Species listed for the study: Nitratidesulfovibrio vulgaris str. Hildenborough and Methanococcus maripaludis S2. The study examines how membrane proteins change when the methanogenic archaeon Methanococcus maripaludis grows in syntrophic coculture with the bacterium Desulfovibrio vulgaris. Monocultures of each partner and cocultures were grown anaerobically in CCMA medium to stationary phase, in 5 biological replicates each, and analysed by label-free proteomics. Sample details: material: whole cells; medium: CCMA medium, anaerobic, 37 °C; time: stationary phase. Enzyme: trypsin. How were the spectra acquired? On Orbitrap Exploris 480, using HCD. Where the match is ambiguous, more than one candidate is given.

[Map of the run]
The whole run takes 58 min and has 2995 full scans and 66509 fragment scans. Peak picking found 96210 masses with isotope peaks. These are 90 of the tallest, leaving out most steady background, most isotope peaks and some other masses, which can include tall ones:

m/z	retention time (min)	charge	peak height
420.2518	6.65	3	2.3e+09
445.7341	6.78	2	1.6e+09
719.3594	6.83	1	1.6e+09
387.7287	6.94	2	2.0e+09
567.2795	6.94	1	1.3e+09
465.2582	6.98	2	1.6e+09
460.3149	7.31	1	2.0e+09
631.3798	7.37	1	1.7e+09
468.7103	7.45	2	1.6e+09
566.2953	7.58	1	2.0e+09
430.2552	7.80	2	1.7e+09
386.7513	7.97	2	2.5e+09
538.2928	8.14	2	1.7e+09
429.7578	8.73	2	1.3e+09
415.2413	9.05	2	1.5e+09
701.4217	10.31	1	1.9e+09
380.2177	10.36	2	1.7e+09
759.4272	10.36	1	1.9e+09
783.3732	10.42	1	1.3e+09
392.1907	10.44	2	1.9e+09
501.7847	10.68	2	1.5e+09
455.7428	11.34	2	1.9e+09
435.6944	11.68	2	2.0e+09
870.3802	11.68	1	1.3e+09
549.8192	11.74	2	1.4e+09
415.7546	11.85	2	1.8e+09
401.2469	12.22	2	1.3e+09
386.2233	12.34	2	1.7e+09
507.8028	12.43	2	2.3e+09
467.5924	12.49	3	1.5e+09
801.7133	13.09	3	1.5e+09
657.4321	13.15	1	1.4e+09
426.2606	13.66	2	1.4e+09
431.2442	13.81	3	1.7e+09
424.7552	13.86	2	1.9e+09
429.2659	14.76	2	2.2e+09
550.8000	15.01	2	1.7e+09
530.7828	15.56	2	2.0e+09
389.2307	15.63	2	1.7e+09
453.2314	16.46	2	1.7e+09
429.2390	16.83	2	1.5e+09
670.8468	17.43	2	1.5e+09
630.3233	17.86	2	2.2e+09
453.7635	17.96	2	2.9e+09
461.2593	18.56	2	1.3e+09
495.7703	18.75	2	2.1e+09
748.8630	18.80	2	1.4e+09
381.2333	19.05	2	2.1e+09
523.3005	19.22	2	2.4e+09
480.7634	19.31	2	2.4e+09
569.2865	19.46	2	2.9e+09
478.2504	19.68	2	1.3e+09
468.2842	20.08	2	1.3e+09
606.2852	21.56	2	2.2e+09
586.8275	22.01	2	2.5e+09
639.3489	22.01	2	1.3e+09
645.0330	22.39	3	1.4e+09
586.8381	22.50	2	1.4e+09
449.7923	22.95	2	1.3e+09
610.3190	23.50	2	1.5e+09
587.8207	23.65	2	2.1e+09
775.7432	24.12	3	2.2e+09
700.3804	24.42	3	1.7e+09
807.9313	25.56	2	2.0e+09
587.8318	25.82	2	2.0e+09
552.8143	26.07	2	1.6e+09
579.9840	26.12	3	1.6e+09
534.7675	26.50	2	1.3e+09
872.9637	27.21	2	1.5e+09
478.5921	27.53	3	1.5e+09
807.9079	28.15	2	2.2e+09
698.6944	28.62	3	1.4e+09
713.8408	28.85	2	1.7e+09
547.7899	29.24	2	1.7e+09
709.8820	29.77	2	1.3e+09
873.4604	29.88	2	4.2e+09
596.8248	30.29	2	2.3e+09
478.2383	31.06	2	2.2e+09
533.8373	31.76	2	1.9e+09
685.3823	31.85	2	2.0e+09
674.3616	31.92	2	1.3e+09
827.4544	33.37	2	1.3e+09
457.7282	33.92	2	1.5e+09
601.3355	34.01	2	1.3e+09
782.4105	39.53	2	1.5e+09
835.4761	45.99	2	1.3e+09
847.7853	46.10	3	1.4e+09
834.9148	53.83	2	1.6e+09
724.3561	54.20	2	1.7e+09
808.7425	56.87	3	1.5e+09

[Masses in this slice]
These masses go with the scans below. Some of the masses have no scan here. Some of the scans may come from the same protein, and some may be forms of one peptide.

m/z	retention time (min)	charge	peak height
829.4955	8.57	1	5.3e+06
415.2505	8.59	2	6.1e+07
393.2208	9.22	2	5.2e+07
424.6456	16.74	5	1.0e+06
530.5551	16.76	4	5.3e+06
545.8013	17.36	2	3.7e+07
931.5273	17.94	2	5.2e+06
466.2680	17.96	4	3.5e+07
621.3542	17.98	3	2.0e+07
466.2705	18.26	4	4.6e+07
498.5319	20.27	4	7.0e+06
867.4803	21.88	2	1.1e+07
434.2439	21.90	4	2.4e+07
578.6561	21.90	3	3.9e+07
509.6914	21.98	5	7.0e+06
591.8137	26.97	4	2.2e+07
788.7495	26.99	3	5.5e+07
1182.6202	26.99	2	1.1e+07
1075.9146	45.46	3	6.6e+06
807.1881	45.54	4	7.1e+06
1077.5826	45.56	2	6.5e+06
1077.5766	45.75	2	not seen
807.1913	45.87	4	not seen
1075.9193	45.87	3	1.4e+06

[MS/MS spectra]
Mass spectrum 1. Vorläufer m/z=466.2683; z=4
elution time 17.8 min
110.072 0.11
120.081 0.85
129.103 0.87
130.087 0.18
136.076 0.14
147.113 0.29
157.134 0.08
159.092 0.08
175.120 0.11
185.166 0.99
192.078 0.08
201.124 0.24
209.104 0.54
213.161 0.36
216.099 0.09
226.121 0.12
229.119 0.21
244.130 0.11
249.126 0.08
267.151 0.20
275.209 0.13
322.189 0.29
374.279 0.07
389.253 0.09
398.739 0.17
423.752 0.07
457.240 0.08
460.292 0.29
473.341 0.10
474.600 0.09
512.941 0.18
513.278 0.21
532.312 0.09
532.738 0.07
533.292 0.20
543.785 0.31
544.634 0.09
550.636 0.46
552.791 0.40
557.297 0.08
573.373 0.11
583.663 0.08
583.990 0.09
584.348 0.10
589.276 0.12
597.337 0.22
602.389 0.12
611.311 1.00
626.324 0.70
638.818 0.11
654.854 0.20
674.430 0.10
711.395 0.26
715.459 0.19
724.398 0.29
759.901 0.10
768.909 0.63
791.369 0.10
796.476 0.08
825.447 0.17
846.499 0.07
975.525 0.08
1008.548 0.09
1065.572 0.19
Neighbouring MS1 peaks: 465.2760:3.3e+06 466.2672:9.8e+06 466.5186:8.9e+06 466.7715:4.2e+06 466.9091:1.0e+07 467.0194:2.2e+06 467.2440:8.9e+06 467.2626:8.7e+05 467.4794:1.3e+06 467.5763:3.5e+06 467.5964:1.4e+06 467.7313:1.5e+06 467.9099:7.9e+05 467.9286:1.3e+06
Match: IVLDLDKGPDGHEVVKK
Certainty: 99%
Close rivals: none close
Annotated peaks:
147.113  y1+
275.209  y2+
374.279  y3+
473.341  y4+
602.389  y5+
796.476  y7+
398.739  y7++
1008.548  y9+
1065.572  y10+
533.292  y10++
597.337  y11++
654.854  y12++
711.395  y13++
474.600  y13+++
768.909  y14++
512.941  y14+++
825.447  y15++
550.636  y15+++
583.663  y16+++
213.161  b2+
129.103  y1-H2O+
130.087  y1-NH3+
759.901  y14-H2O++
185.166  a2+
110.072  imm. H
513.278  y14+++ isotope

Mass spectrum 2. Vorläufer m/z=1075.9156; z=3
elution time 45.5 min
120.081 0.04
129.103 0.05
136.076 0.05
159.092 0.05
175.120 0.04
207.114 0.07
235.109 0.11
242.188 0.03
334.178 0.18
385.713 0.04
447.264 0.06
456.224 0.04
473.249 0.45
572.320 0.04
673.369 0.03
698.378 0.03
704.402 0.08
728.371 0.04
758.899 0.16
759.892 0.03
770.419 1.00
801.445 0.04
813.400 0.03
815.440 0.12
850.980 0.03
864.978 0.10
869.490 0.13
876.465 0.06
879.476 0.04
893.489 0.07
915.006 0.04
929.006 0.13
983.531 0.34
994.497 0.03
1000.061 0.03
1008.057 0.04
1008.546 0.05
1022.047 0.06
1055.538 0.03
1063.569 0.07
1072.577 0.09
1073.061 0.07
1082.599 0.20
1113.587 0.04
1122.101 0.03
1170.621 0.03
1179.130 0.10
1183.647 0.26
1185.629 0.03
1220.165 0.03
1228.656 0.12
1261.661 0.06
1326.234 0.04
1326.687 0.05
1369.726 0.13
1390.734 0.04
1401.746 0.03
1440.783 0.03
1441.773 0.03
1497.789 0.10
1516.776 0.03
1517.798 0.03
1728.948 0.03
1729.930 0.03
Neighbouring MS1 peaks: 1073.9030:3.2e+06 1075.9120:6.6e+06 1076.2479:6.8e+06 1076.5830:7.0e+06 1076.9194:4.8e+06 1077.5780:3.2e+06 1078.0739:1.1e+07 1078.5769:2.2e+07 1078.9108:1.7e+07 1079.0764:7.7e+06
Match: SFVLKEPDRMVVDLVGAWTVNVPTVPSNR
Certainty: 99%
Close rivals: none close
Annotated peaks:
175.120  y1+
473.249  y4+
572.320  y5+
673.369  y6+
770.419  y7+
385.713  y7++
869.490  y8+
983.531  y9+
1082.599  y10+
1183.647  y11+
1369.726  y12+
1440.783  y13+
1497.789  y14+
1261.661  y23++
235.109  b2+
334.178  b3+
447.264  b4+
704.402  b6+
801.445  b7+
1072.577  b9+
1401.746  b12+
1516.776  b13+
758.899  b13++
815.440  b14++
1728.948  b15+
864.978  b15++
893.489  b16++
929.006  b17++
1022.047  b18++
1122.101  b20++
1179.130  b21++
1228.656  b22++
456.224  y4-NH3+
1185.629  b10-H2O+
1063.569  b19-H2O++
1113.587  b20-NH3++
1170.621  b21-NH3++
1517.798  b28-NH3++
207.114  a2+
242.188  internal-LK
120.081  imm. F
159.092  imm. W

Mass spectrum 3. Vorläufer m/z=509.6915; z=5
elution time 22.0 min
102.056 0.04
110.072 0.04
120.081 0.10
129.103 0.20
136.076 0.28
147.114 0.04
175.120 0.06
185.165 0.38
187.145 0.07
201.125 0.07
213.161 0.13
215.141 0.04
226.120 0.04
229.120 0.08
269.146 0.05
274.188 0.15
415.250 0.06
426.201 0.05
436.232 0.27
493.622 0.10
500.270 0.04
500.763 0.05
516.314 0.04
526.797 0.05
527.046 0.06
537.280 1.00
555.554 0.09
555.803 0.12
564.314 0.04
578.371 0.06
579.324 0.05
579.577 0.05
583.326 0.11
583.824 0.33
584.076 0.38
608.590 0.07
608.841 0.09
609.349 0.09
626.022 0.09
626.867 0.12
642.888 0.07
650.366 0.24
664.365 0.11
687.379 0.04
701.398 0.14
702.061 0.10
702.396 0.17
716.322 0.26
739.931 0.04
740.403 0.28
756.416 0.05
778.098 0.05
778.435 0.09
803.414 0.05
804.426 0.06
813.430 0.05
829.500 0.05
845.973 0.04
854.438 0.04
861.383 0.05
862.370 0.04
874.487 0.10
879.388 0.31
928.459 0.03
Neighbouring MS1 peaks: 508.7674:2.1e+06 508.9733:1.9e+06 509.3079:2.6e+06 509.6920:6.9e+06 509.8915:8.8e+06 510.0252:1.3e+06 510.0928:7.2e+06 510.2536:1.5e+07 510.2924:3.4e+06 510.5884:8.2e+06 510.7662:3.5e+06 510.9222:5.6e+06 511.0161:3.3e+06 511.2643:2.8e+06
Compared with scan 1, the neutral mass is about 682.38 Da heavier. Shared peaks include scan 1's b2+. Moved by the same mass, divided by the ion's charge: scan 1's y1+ to 829.500 (y8+ here), y7++ to 739.931 (y14++ here), y10++ to 874.487 (y17++ here), y13+++ to 702.061 (y20+++ here), y14+++ to 740.403 (y21+++ here).
Match: IVLDLDKGPDGHEVVKKGGALEVR
Certainty: 99%
Close rivals: none close
Annotated peaks:
175.120  y1+
274.188  y2+
516.314  y4+
701.398  y7+
829.500  y8+
415.250  y8++
578.371  y11++
642.888  y12++
739.931  y14++
493.622  y14+++
845.973  y16++
564.314  y16+++
874.487  y17++
583.326  y17+++
626.022  y18+++
664.365  y19+++
702.061  y20+++
740.403  y21+++
778.098  y22+++
213.161  b2+
185.165  a2+
102.056  imm. E
110.072  imm. H
702.396  y20+++ isotope
778.435  y22+++ isotope
Likely co-fragmented peptide: NKQTEDYITGRFG/3 at m/z 510.25, with y4+ 436.232, y5+ 537.280, y6+ 650.366, b6+ 716.322, y7+ 813.430, b7+ 879.388, y8+ 928.459

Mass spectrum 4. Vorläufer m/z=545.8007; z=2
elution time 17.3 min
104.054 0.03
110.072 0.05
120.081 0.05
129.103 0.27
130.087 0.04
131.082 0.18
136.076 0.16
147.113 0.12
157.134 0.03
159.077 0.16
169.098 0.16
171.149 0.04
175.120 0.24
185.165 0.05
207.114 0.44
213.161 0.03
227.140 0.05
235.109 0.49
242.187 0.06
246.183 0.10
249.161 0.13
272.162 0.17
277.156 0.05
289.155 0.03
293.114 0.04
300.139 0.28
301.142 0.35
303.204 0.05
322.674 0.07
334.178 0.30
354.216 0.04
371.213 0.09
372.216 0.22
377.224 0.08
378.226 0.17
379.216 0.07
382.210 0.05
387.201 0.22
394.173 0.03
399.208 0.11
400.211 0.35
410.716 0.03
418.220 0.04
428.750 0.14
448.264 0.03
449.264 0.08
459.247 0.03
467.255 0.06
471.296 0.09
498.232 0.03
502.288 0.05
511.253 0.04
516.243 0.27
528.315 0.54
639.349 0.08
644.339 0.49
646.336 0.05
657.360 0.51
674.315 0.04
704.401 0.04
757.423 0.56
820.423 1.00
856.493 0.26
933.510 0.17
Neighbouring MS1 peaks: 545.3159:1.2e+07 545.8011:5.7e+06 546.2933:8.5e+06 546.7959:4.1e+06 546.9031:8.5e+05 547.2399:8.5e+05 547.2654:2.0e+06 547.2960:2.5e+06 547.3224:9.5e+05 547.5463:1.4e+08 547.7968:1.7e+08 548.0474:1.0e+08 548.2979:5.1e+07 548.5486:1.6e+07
Relative to scan 2, the neutral mass is about 2135.14 Da lighter. Recurring here: that scan's b2+, b3+, b6+ and y1+.
Match: SFVLKEPDR
Certainty: 99%
Close rivals: none close
Annotated peaks:
175.120  y1+
387.201  y3+
516.243  y4+
644.339  y5+
322.674  y5++
757.423  y6+
379.216  y6++
856.493  y7+
428.750  y7++
502.288  y8++
235.109  b2+
334.178  b3+
704.401  b6+
498.232  y4-H2O+
207.114  a2+
120.081  imm. F

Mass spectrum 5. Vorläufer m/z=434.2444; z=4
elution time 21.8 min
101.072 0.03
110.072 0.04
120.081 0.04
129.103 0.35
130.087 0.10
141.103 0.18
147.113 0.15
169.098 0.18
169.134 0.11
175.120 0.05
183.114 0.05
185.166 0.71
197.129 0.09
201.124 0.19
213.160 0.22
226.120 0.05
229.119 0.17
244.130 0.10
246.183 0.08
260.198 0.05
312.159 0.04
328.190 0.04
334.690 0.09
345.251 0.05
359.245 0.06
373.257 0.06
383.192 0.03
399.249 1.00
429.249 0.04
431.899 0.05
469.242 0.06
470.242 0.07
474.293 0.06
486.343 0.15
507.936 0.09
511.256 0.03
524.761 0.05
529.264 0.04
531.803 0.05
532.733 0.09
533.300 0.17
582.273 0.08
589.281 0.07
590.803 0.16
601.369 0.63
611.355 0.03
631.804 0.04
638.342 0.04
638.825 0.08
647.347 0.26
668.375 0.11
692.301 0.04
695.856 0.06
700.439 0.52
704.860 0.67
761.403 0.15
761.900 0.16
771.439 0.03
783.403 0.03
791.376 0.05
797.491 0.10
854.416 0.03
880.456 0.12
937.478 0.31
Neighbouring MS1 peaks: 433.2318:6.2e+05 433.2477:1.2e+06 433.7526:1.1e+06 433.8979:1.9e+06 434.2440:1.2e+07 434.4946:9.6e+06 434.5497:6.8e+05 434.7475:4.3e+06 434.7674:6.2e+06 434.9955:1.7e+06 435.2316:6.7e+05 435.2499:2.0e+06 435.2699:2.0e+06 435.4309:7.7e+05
Against scan 1, this peptide measures about 128.10 Da lighter. The peaks in common include scan 1's b2+ and y1+. Shifted by that mass, divided by the ion's charge: scan 1's y3+ to 246.183 (y2+ here), y4+ to 345.251 (y3+ here), y5+ to 474.293 (y4+ here), y7+ to 668.375 (y6+ here), y7++ to 334.690 (y6++ here).
Match: IVLDLDKGPDGHEVVK
Certainty: 99%
Close rivals: none close
Annotated peaks:
147.113  y1+
246.183  y2+
345.251  y3+
474.293  y4+
611.355  y5+
668.375  y6+
334.690  y6++
783.403  y7+
880.456  y8+
937.478  y9+
469.242  y9++
590.803  y11++
647.347  y12++
431.899  y12+++
704.860  y13++
470.242  y13+++
761.403  y14++
507.936  y14+++
213.160  b2+
129.103  y1-H2O+
130.087  y1-NH3+
638.342  y12-H2O++
695.856  y13-H2O++
185.166  a2+
201.124  internal-LD-CO
229.119  internal-LD
244.130  internal-DK
328.190  internal-VLD
110.072  imm. H
761.900  y14++ isotope
Likely co-fragmented peptide: APVDLVVR/2 at m/z 434.77, with b2+ 169.098, y1+ 175.120, y3+ 373.257, b4+ 383.192, y4+ 486.343, y5+ 601.369, y6+ 700.439, y7+ 797.491

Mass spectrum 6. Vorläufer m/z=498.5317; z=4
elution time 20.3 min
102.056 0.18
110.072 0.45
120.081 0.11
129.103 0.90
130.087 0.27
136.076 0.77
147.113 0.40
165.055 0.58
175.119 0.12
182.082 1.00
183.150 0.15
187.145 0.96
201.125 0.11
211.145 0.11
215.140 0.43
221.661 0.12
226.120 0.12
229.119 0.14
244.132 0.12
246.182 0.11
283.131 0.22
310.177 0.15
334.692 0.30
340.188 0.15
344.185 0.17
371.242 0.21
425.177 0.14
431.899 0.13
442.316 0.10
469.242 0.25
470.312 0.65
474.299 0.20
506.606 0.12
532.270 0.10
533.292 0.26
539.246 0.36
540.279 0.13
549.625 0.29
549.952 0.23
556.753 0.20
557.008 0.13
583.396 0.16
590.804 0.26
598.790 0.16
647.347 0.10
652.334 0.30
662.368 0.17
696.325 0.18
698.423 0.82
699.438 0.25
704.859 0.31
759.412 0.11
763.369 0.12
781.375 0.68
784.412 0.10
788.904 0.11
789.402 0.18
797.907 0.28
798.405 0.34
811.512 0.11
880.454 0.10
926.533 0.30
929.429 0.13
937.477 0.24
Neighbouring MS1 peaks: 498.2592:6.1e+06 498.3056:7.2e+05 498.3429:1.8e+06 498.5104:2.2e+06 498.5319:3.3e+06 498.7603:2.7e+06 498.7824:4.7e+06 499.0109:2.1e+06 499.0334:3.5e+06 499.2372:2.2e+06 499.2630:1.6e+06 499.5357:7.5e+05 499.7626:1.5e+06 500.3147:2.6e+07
Relative to scan 5, this peptide measures about 257.15 Da heavier. Recurring here: scan 5's y6++, y8+, y9+, y9++, y11++, y12++, y12+++ and y13++. Shifted by that mass: that scan's b2+ to 470.312 (b4+ here).
Match: TRIVLDLDKGPDGHEVVK
Certainty: 99%
Close rivals: none close
Annotated peaks:
147.113  y1+
246.182  y2+
474.299  y4+
334.692  y6++
880.454  y8+
937.477  y9+
469.242  y9++
533.292  y10++
590.804  y11++
647.347  y12++
431.899  y12+++
704.859  y13++
371.242  b3+
470.312  b4+
583.396  b5+
698.423  b6+
811.512  b7+
926.533  b8+
662.368  b12++
759.412  b14++
506.606  b14+++
549.625  b15+++
129.103  y1-H2O+
130.087  y1-NH3+
442.316  a4+
102.056  imm. E
110.072  imm. H
Likely co-fragmented peptide: TLELGGDYK/2 at m/z 498.26, with b2+ 215.140, y2+ 310.177, b3+ 344.185, y5+ 539.246, y6+ 652.334, y7+ 781.375

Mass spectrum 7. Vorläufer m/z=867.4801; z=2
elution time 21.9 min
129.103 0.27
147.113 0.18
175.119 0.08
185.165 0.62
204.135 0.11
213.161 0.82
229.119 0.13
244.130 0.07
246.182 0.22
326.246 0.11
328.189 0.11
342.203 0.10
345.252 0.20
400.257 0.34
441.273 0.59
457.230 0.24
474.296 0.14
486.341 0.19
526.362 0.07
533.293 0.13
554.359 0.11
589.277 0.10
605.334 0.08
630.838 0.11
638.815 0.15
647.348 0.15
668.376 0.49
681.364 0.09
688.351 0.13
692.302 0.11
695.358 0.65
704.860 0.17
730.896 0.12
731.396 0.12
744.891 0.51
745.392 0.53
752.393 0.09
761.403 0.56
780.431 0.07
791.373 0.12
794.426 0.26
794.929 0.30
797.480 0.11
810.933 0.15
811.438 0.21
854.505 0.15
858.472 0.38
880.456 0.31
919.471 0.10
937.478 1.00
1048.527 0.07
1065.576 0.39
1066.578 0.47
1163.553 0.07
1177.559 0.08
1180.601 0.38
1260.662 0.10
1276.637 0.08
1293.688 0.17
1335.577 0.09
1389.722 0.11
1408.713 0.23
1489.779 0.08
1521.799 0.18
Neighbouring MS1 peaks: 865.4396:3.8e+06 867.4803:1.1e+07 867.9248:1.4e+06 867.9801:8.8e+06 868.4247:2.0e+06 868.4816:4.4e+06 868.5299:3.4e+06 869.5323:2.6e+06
The same neutral mass as scan 5, at another charge and at about the same time. Recurring here: scan 5's y3+, y4+, y6+, y8+, y9+, y12++, y13++ and y14++.
Match: IVLDLDKGPDGHEVVK
Certainty: 99%
Close rivals: none close
Annotated peaks:
147.113  y1+
246.182  y2+
345.252  y3+
474.296  y4+
668.376  y6+
880.456  y8+
937.478  y9+
1065.576  y10+
533.293  y10++
1180.601  y11+
1293.688  y12+
647.348  y12++
1408.713  y13+
704.860  y13++
1521.799  y14+
761.403  y14++
810.933  y15++
213.161  b2+
326.246  b3+
441.273  b4+
554.359  b5+
797.480  b7+
854.505  b8+
1066.578  b10+
1260.662  b12+
630.838  b12++
695.358  b13++
744.891  b14++
794.426  b15++
129.103  y1-H2O+
919.471  y9-H2O+
752.393  y14-H2O++
185.165  a2+
526.362  a5+
858.472  prec-H2O++
229.119  internal-LD
244.130  internal-DK
328.189  internal-VLD
342.203  internal-LDL
457.230  internal-LDLD
745.392  b14++ isotope
794.929  b15++ isotope
811.438  y15++ isotope

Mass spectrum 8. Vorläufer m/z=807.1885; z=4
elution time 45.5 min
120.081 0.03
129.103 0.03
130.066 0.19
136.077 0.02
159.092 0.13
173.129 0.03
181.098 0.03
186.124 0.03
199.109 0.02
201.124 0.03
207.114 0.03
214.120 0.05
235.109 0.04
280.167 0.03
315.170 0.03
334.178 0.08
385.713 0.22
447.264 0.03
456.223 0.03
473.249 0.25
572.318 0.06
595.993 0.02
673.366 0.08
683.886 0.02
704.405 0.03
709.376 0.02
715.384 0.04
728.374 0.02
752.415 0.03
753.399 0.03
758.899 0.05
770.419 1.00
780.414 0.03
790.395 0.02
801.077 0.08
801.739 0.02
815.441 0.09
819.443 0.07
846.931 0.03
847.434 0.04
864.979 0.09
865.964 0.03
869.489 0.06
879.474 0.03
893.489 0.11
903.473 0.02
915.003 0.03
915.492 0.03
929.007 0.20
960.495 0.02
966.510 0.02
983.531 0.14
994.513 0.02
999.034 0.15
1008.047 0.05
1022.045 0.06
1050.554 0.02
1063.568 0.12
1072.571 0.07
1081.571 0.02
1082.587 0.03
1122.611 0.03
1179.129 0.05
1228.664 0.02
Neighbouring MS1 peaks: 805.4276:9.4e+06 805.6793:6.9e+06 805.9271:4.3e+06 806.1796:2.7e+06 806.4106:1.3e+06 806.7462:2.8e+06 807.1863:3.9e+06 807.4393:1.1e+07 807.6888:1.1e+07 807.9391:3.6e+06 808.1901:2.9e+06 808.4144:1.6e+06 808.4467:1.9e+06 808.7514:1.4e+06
Same neutral mass as scan 2, in a different charge state and at about the same time. Shared peaks include that scan's b22++, y4+, y5+, y6+, y7+, y7++, y8+ and y9+.
Match: SFVLKEPDRMVVDLVGAWTVNVPTVPSNR
Certainty: 98%
Close rivals: none close
Annotated peaks:
473.249  y4+
572.318  y5+
673.366  y6+
770.419  y7+
385.713  y7++
869.489  y8+
983.531  y9+
235.109  b2+
334.178  b3+
447.264  b4+
704.405  b6+
758.899  b13++
815.441  b14++
864.979  b15++
893.489  b16++
595.993  b16+++
929.007  b17++
1022.045  b18++
715.384  b19+++
1179.129  b21++
1228.664  b22++
819.443  b22+++
456.223  y4-NH3+
752.415  y7-H2O+
753.399  y7-NH3+
966.510  y9-NH3+
1063.568  b19-H2O++
207.114  a2+
173.129  internal-TV-CO
181.098  internal-PT-H2O
186.124  internal-VN-CO
199.109  internal-PT
201.124  internal-TV
214.120  internal-VN
315.170  internal-TVN
120.081  imm. F
159.092  imm. W

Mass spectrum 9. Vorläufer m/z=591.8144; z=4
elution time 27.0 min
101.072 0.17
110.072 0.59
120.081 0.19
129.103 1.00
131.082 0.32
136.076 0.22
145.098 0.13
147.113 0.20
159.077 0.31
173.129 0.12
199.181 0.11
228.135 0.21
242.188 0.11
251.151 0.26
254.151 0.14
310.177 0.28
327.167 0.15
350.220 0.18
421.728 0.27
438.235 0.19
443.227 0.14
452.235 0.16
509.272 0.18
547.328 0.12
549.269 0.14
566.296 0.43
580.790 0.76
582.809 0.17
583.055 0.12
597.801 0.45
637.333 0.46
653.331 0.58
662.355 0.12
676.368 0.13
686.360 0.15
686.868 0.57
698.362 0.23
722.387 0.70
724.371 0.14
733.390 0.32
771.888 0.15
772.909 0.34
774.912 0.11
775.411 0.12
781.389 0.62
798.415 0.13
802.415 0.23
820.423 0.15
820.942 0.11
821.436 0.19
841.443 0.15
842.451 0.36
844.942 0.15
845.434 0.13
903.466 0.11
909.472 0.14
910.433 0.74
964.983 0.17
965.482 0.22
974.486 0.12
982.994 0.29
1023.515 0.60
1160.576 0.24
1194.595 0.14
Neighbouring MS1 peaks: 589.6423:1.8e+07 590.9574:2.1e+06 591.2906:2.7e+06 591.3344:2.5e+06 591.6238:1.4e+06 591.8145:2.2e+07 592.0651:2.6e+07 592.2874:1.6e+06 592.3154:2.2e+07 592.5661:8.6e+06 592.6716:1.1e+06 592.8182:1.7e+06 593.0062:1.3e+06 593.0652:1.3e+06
Match: ASIKFEGSTAVLHLEGASGAQYK
Certainty: 99%
Close rivals: none close
Annotated peaks:
147.113  y1+
310.177  y2+
438.235  y3+
509.272  y4+
566.296  y5+
653.331  y6+
327.167  y6++
724.371  y7+
781.389  y8+
910.433  y9+
1023.515  y10+
1160.576  y11+
580.790  y11++
637.333  y12++
686.868  y13++
722.387  y14++
772.909  y15++
844.942  y17++
982.994  y19++
698.362  y20+++
159.077  b2+
547.328  b5+
676.368  b6+
733.390  b7+
820.423  b8+
820.942  b16++
129.103  y1-H2O+
549.269  y5-NH3+
254.151  b3-H2O+
802.415  b8-H2O+
903.466  b9-H2O+
452.235  b9-H2O++
662.355  b13-H2O++
131.082  a2+
242.188  internal-IK
251.151  internal-LH
350.220  internal-VLH
101.072  imm. Q
110.072  imm. H
120.081  imm. F
136.076  imm. Y
821.436  b16++ isotope

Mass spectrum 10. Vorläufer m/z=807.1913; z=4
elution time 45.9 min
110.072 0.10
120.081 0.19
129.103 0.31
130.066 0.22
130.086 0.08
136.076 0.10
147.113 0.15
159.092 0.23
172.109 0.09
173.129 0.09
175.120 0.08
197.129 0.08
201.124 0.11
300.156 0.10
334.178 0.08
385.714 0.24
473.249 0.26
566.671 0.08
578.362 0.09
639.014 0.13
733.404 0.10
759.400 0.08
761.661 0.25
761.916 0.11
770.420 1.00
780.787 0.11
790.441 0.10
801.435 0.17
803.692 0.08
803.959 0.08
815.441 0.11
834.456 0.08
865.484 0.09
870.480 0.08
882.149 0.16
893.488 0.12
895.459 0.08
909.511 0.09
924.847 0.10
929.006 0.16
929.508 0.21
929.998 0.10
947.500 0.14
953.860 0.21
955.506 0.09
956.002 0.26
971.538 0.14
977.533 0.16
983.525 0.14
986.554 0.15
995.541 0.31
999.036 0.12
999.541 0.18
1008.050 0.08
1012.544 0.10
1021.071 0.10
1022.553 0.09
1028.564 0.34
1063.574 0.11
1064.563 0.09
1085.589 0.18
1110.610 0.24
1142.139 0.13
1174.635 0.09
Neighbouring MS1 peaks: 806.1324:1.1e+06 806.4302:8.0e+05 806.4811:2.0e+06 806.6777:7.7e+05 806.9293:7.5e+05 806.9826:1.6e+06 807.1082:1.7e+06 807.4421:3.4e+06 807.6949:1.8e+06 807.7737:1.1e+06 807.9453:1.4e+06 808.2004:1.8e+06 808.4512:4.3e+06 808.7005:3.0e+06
Same neutral mass as scan 2, at another charge and at about the same time. Shared peaks include scan 2's b14++, b16++, b17++, y1+, y4+, y7+, y7++ and y9+.
Match: SFVLKEPDRMVVDLVGAWTVNVPTVPSNR
Certainty: 90%
Close rivals: none close
Annotated peaks:
175.120  y1+
473.249  y4+
770.420  y7+
385.714  y7++
983.525  y9+
334.178  b3+
815.441  b14++
893.488  b16++
929.006  b17++
1063.574  b19-H2O++
120.081  imm. F
159.092  imm. W
929.508  b17++ isotope

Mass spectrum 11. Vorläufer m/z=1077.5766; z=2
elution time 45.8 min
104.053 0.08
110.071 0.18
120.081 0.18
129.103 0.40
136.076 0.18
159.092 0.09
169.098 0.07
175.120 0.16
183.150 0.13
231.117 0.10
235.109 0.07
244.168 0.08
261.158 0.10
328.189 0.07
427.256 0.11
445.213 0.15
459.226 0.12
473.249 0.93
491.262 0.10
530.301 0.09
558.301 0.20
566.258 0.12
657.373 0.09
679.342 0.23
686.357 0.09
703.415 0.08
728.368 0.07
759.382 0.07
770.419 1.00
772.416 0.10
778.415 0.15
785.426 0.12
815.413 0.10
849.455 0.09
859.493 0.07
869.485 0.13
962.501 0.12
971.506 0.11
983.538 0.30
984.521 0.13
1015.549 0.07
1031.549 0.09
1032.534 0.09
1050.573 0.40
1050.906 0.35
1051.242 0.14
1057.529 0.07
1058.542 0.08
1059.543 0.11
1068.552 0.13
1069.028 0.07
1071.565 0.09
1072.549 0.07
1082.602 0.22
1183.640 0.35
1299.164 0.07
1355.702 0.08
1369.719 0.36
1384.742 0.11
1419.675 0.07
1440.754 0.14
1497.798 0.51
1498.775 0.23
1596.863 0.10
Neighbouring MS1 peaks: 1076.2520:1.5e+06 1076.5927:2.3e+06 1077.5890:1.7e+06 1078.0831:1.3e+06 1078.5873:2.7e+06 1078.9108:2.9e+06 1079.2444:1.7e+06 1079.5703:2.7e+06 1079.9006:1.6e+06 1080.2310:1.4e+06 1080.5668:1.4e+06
Relative to scan 8, the neutral mass is about 1071.59 Da lighter. Shared peaks include that scan's y4+, y7+, y8+ and y9+.
Match: MVVDLVGAWTVNVPTVPSNR
Certainty: 99%
Close rivals: none close
Annotated peaks:
175.120  y1+
473.249  y4+
770.419  y7+
869.485  y8+
983.538  y9+
1082.602  y10+
1183.640  y11+
1369.719  y12+
1440.754  y13+
1497.798  y14+
1596.863  y15+
962.501  y18++
231.117  b2+
445.213  b4+
558.301  b5+
657.373  b6+
785.426  b8+
971.506  b9+
1072.549  b10+
1384.742  b13+
530.301  a5+
1068.552  prec-H2O++
328.189  internal-VDL
427.256  internal-VVDL
104.053  imm. M
159.092  imm. W

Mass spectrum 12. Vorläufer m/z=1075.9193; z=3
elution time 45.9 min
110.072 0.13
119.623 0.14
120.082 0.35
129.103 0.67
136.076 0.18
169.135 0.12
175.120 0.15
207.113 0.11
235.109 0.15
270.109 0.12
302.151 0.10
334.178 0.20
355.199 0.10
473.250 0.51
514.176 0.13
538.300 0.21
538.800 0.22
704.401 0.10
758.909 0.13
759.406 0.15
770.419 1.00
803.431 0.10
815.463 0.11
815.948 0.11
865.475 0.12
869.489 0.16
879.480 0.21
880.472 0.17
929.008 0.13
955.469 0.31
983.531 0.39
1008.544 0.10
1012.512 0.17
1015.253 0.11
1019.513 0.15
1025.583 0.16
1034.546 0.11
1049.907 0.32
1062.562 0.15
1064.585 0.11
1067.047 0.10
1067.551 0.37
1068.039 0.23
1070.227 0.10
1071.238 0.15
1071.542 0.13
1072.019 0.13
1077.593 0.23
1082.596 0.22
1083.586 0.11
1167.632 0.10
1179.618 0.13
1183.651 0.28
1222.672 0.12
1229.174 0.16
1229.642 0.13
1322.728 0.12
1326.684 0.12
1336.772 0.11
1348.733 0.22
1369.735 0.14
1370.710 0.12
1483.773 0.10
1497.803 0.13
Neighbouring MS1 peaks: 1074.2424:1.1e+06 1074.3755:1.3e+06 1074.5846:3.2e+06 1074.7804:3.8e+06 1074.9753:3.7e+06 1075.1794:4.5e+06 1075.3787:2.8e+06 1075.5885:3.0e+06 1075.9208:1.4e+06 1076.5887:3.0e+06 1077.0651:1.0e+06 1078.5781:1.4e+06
Same neutral mass as scan 10, at another charge and at about the same time. The peaks in common include that scan's b3+, b17++, y1+, y4+, y7+ and y9+.
Match: SFVLKEPDRMVVDLVGAWTVNVPTVPSNR
Certainty: 99%
Close rivals: none close
Annotated peaks:
175.120  y1+
473.250  y4+
770.419  y7+
869.489  y8+
983.531  y9+
1082.596  y10+
1183.651  y11+
1369.735  y12+
1497.803  y14+
1077.593  y20++
235.109  b2+
334.178  b3+
704.401  b6+
758.909  b13++
929.008  b17++
1064.585  y10-H2O+
207.113  a2+
1070.227  prec-NH3+++
355.199  internal-KEP
120.082  imm. F
759.406  b13++ isotope

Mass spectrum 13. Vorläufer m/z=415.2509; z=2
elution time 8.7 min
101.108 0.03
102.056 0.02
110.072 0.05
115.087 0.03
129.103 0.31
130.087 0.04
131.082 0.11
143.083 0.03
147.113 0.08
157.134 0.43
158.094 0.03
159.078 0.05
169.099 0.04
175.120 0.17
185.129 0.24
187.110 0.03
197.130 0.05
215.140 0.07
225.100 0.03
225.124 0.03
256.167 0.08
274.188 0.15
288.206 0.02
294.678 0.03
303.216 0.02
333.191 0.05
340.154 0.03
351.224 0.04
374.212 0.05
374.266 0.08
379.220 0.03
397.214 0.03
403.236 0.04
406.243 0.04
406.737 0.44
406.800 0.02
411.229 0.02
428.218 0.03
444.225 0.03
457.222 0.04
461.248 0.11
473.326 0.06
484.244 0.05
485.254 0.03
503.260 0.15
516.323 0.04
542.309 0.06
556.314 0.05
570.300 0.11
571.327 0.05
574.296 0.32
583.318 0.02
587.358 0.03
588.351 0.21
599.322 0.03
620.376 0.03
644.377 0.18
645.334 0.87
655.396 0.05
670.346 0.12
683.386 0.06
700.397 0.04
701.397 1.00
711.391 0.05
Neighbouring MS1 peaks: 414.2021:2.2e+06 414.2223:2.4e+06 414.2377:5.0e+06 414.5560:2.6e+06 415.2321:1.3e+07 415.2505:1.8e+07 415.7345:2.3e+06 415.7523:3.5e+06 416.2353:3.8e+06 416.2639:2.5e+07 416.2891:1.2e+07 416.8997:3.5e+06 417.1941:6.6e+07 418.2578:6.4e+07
Against scan 3, the neutral mass is about 1714.93 Da lighter. The peaks in common include scan 3's y1+, y2+, y4+ and y7+.
Match: KGGALEVR
Certainty: 99%
Close rivals: none close
Annotated peaks:
175.120  y1+
274.188  y2+
403.236  y3+
516.323  y4+
587.358  y5+
644.377  y6+
701.397  y7+
556.314  b6+
655.396  b7+
158.094  y1-NH3+
683.386  y7-H2O+
169.099  b2-NH3+
101.108  a1+
406.243  prec-H2O++
406.737  prec-NH3++
102.056  imm. E
Likely co-fragmented peptide: SASVSSYK/2 at m/z 414.71, with y1+ 147.113, b2+ 159.078, y3+ 397.214, y4+ 484.244, y5+ 583.318, y6+ 670.346

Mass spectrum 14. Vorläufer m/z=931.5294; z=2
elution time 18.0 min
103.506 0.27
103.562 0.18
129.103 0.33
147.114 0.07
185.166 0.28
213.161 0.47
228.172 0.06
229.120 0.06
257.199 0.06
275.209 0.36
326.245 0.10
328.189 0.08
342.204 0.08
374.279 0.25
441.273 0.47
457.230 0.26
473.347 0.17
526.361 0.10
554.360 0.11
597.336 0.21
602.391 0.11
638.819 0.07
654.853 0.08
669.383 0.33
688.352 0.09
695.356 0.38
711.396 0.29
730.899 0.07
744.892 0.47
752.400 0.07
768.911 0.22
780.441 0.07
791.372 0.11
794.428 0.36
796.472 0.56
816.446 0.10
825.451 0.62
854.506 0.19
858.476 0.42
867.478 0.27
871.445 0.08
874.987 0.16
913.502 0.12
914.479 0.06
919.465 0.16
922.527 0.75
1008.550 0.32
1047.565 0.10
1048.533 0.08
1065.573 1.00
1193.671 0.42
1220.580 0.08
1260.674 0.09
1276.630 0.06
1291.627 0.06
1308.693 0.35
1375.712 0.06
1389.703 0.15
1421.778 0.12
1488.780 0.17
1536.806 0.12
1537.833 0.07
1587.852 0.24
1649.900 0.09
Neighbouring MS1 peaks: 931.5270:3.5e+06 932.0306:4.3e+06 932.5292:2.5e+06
Same neutral mass as scan 1, in a different charge state and at about the same time. Recurring here: that scan's y7+, y9+, y10+, y11++, y12++, y13++, y14++ and y15++.
Match: IVLDLDKGPDGHEVVKK
Certainty: 99%
Close rivals: none close
Annotated peaks:
147.114  y1+
275.209  y2+
374.279  y3+
473.347  y4+
602.391  y5+
796.472  y7+
1008.550  y9+
1065.573  y10+
1193.671  y11+
597.336  y11++
1308.693  y12+
654.853  y12++
1421.778  y13+
711.396  y13++
1536.806  y14+
768.911  y14++
1649.900  y15+
825.451  y15++
874.987  y16++
213.161  b2+
326.245  b3+
441.273  b4+
554.360  b5+
669.383  b6+
854.506  b8+
1260.674  b12+
1389.703  b13+
695.356  b13++
1488.780  b14+
744.892  b14++
1587.852  b15+
794.428  b15++
858.476  b16++
129.103  y1-H2O+
257.199  y2-H2O+
1047.565  y10-H2O+
816.446  y15-H2O++
185.166  a2+
526.361  a5+
922.527  prec-H2O++
228.172  internal-VK
229.120  internal-LD
328.189  internal-VLD
342.204  internal-LDL
457.230  internal-LDLD

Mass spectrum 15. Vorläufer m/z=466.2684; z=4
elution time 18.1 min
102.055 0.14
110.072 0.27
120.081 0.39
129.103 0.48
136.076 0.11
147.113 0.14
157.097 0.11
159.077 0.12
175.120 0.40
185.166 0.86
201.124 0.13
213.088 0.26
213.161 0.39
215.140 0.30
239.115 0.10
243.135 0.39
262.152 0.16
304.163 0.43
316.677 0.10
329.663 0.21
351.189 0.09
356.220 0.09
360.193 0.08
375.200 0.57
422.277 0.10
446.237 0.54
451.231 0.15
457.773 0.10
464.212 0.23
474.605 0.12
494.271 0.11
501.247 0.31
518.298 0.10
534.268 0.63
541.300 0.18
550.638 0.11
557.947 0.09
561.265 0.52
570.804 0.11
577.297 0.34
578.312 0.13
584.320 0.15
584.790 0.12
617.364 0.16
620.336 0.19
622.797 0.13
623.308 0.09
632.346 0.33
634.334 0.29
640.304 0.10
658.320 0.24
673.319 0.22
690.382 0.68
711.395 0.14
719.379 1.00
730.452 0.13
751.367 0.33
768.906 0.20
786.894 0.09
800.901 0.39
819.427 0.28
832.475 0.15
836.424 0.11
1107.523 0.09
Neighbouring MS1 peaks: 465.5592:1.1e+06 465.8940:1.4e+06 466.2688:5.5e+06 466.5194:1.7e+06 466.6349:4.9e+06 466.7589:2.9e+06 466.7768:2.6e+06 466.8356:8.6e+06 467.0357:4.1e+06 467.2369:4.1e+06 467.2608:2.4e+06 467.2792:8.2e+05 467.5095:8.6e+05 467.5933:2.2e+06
The same neutral mass as scan 14, at another charge and at about the same time. The peaks in common include that scan's b2+, y1+, y13++ and y14++.
Match: IVLDLDKGPDGHEVVKK
Certainty: 90%
Close rivals: none close
Annotated peaks:
147.113  y1+
711.395  y13++
474.605  y13+++
768.906  y14++
550.638  y15+++
213.161  b2+
129.103  y1-H2O+
185.166  a2+
102.055  imm. E
110.072  imm. H
Likely co-fragmented peptide: IEIISDSR/2 at m/z 466.76, with y1+ 175.120, b2+ 243.135, y2+ 262.152, b3+ 356.220, y4+ 464.212, y5+ 577.297, y6+ 690.382, y7+ 819.427

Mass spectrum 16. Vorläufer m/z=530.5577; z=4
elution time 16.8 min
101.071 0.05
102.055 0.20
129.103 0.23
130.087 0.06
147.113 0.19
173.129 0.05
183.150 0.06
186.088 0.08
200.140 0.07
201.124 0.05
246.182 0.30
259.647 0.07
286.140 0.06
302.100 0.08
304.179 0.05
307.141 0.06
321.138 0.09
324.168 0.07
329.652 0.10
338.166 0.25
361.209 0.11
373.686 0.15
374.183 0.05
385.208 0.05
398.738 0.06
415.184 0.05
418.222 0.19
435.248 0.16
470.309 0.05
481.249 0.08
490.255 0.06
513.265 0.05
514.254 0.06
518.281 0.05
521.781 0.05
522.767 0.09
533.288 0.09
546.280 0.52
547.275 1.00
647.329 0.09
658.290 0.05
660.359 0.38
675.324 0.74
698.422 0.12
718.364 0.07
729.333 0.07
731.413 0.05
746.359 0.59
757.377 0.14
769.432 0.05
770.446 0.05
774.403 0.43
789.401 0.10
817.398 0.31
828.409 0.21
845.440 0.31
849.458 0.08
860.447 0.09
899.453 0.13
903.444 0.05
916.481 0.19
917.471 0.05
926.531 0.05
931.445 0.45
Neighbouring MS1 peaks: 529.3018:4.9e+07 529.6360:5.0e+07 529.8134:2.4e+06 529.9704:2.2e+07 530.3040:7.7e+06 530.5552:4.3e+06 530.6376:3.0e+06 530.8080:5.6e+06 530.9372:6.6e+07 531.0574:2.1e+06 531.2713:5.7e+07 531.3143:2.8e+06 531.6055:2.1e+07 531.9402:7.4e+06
Compared with scan 6, the neutral mass is about 128.10 Da heavier. Shared peaks include that scan's b4+, b6+, b8+ and y1+. Moved by the same mass, divided by the ion's charge: scan 6's y6++ to 398.738 (y7++ here), y9++ to 533.288 (y10++ here).
Match: TRIVLDLDKGPDGHEVVKK
Certainty: 90%
Close rivals: none close
Annotated peaks:
147.113  y1+
398.738  y7++
533.288  y10++
470.309  b4+
698.422  b6+
926.531  b8+
129.103  y1-H2O+
130.087  y1-NH3+
102.055  imm. E
Likely co-fragmented peptide: RFNQEAANLGEDVK/3 at m/z 530.94, with y2+ 246.182, b2+ 304.179, y3+ 361.209, b3+ 418.222, y4+ 490.255, b4+ 546.280, y5+ 547.275, y6+ 660.359, b5+ 675.324, b6+ 746.359, y7+ 774.403, b7+ 817.398, y8+ 845.440, y9+ 916.481, b8+ 931.445

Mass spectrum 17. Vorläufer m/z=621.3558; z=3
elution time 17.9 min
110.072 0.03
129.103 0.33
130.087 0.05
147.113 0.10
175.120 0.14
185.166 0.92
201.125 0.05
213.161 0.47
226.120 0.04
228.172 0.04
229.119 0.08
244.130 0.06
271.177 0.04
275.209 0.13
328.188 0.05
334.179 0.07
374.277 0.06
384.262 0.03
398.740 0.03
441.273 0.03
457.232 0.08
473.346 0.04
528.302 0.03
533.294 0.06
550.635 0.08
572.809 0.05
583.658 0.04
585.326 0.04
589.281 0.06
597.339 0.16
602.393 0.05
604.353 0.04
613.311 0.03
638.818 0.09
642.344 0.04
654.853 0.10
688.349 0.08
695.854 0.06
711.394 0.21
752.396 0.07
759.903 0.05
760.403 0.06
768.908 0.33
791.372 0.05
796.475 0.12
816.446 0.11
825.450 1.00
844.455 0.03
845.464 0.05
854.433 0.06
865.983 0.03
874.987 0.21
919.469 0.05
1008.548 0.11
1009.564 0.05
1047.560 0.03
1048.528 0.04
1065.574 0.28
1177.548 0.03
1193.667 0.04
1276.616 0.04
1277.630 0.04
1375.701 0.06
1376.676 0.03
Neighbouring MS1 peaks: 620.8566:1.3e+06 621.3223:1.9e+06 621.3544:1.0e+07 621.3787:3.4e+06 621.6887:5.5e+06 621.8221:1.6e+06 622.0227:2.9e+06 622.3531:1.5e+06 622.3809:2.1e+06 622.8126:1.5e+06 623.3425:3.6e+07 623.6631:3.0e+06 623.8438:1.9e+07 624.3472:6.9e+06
The same neutral mass as scan 15, in a different charge state and at about the same time. The peaks in common include scan 15's b2+, y1+, y13++, y14++ and y15+++.
Match: IVLDLDKGPDGHEVVKK
Certainty: 99%
Close rivals: none close
Annotated peaks:
147.113  y1+
275.209  y2+
374.277  y3+
473.346  y4+
602.393  y5+
796.475  y7+
398.740  y7++
1008.548  y9+
1065.574  y10+
533.294  y10++
1193.667  y11+
597.339  y11++
654.853  y12++
711.394  y13++
768.908  y14++
825.450  y15++
550.635  y15+++
874.987  y16++
583.658  y16+++
213.161  b2+
441.273  b4+
129.103  y1-H2O+
130.087  y1-NH3+
1047.560  y10-H2O+
759.903  y14-H2O++
760.403  y14-NH3++
816.446  y15-H2O++
865.983  y16-H2O++
185.166  a2+
201.125  internal-LD-CO
228.172  internal-VK
229.119  internal-LD
244.130  internal-DK
328.188  internal-VLD
457.232  internal-LDLD
110.072  imm. H

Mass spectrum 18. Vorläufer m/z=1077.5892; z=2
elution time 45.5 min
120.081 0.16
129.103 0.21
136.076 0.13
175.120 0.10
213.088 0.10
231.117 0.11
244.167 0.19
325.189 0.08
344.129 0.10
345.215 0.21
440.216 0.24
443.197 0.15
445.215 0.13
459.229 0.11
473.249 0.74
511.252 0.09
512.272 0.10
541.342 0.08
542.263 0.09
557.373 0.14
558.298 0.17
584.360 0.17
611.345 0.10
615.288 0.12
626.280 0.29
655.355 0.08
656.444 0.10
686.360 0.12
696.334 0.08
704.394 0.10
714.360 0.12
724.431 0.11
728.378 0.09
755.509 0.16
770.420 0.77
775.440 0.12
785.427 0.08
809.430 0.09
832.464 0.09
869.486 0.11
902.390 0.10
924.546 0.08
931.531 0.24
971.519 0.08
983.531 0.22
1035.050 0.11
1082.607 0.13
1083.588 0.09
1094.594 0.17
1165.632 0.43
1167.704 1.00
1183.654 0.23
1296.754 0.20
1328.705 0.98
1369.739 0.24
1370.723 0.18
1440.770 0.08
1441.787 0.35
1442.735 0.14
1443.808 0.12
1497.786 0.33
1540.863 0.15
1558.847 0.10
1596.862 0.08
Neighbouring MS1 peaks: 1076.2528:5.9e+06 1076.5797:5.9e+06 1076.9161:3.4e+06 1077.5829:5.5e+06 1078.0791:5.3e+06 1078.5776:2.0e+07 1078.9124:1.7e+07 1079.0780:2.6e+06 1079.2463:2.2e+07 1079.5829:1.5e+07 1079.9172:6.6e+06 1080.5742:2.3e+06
Same precursor as scan 11 and at about the same time. Shared peaks include scan 11's y8+, y9+, y10+, y11+, y12+, y13+, y14+ and y15+.
Match: MVVDLVGAWTVNVPTVPSNR
Certainty: 90%
Close rivals: none close
Annotated peaks:
175.120  y1+
473.249  y4+
770.420  y7+
869.486  y8+
983.531  y9+
1082.607  y10+
1183.654  y11+
1369.739  y12+
1440.770  y13+
1497.786  y14+
1596.862  y15+
231.117  b2+
445.215  b4+
558.298  b5+
785.427  b8+
971.519  b9+
655.355  y6-H2O+
1165.632  y11-H2O+
Likely co-fragmented peptide: VKEAIYAGVYAPLNDADFEPDSIVVLVTPK/3 at m/z 1078.58, with y2+ 244.167, y3+ 345.215, b5+ 541.342, y5+ 557.373, y7+ 755.509, b7+ 775.440, b8+ 832.464, b9+ 931.531, b10+ 1094.594, y11+ 1167.704, y12+ 1296.754, y14+ 1558.847

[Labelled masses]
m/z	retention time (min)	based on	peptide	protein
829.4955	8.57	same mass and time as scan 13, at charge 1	KGGALEVR	Conserved domain protein (Q729M4)
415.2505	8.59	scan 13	KGGALEVR	Conserved domain protein (Q729M4)
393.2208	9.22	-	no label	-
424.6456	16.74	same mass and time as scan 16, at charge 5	TRIVLDLDKGPDGHEVVKK	Conserved domain protein (Q729M4)
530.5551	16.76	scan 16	TRIVLDLDKGPDGHEVVKK	Conserved domain protein (Q729M4)
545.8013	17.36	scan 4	SFVLKEPDR	Conserved domain protein (Q729M4)
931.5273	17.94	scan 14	IVLDLDKGPDGHEVVKK	Conserved domain protein (Q729M4)
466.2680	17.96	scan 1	IVLDLDKGPDGHEVVKK	Conserved domain protein (Q729M4)
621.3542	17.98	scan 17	IVLDLDKGPDGHEVVKK	Conserved domain protein (Q729M4)
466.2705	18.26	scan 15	IVLDLDKGPDGHEVVKK	Conserved domain protein (Q729M4)
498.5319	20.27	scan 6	TRIVLDLDKGPDGHEVVK	Conserved domain protein (Q729M4)
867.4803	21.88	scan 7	IVLDLDKGPDGHEVVK	Conserved domain protein (Q729M4)
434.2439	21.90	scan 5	IVLDLDKGPDGHEVVK	Conserved domain protein (Q729M4)
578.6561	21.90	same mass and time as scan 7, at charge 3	IVLDLDKGPDGHEVVK	Conserved domain protein (Q729M4)
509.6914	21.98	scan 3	IVLDLDKGPDGHEVVKKGGALEVR	Conserved domain protein (Q729M4)
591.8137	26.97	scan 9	ASIKFEGSTAVLHLEGASGAQYK	Conserved domain protein (Q729M4)
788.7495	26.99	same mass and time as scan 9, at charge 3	ASIKFEGSTAVLHLEGASGAQYK	Conserved domain protein (Q729M4)
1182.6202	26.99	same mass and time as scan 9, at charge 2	ASIKFEGSTAVLHLEGASGAQYK	Conserved domain protein (Q729M4)
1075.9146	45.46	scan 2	SFVLKEPDRMVVDLVGAWTVNVPTVPSNR	Conserved domain protein (Q729M4)
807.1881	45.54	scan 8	SFVLKEPDRMVVDLVGAWTVNVPTVPSNR	Conserved domain protein (Q729M4)
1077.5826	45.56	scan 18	MVVDLVGAWTVNVPTVPSNR	Conserved domain protein (Q729M4)
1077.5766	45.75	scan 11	MVVDLVGAWTVNVPTVPSNR	Conserved domain protein (Q729M4)
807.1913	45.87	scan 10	SFVLKEPDRMVVDLVGAWTVNVPTVPSNR	Conserved domain protein (Q729M4)
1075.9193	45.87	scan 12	SFVLKEPDRMVVDLVGAWTVNVPTVPSNR	Conserved domain protein (Q729M4)

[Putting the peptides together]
- Scans 1, 2, 3, 4, 5, 6, 7, 8, 9, 10, 11, 12, 13, 14, 15, 16, 17 and 18: 10 peptides of Conserved domain protein (DVU_2326, Q729M4, Nitratidesulfovibrio vulgaris). These scans cover residues 208-259 and 273-298 of its 300 residues.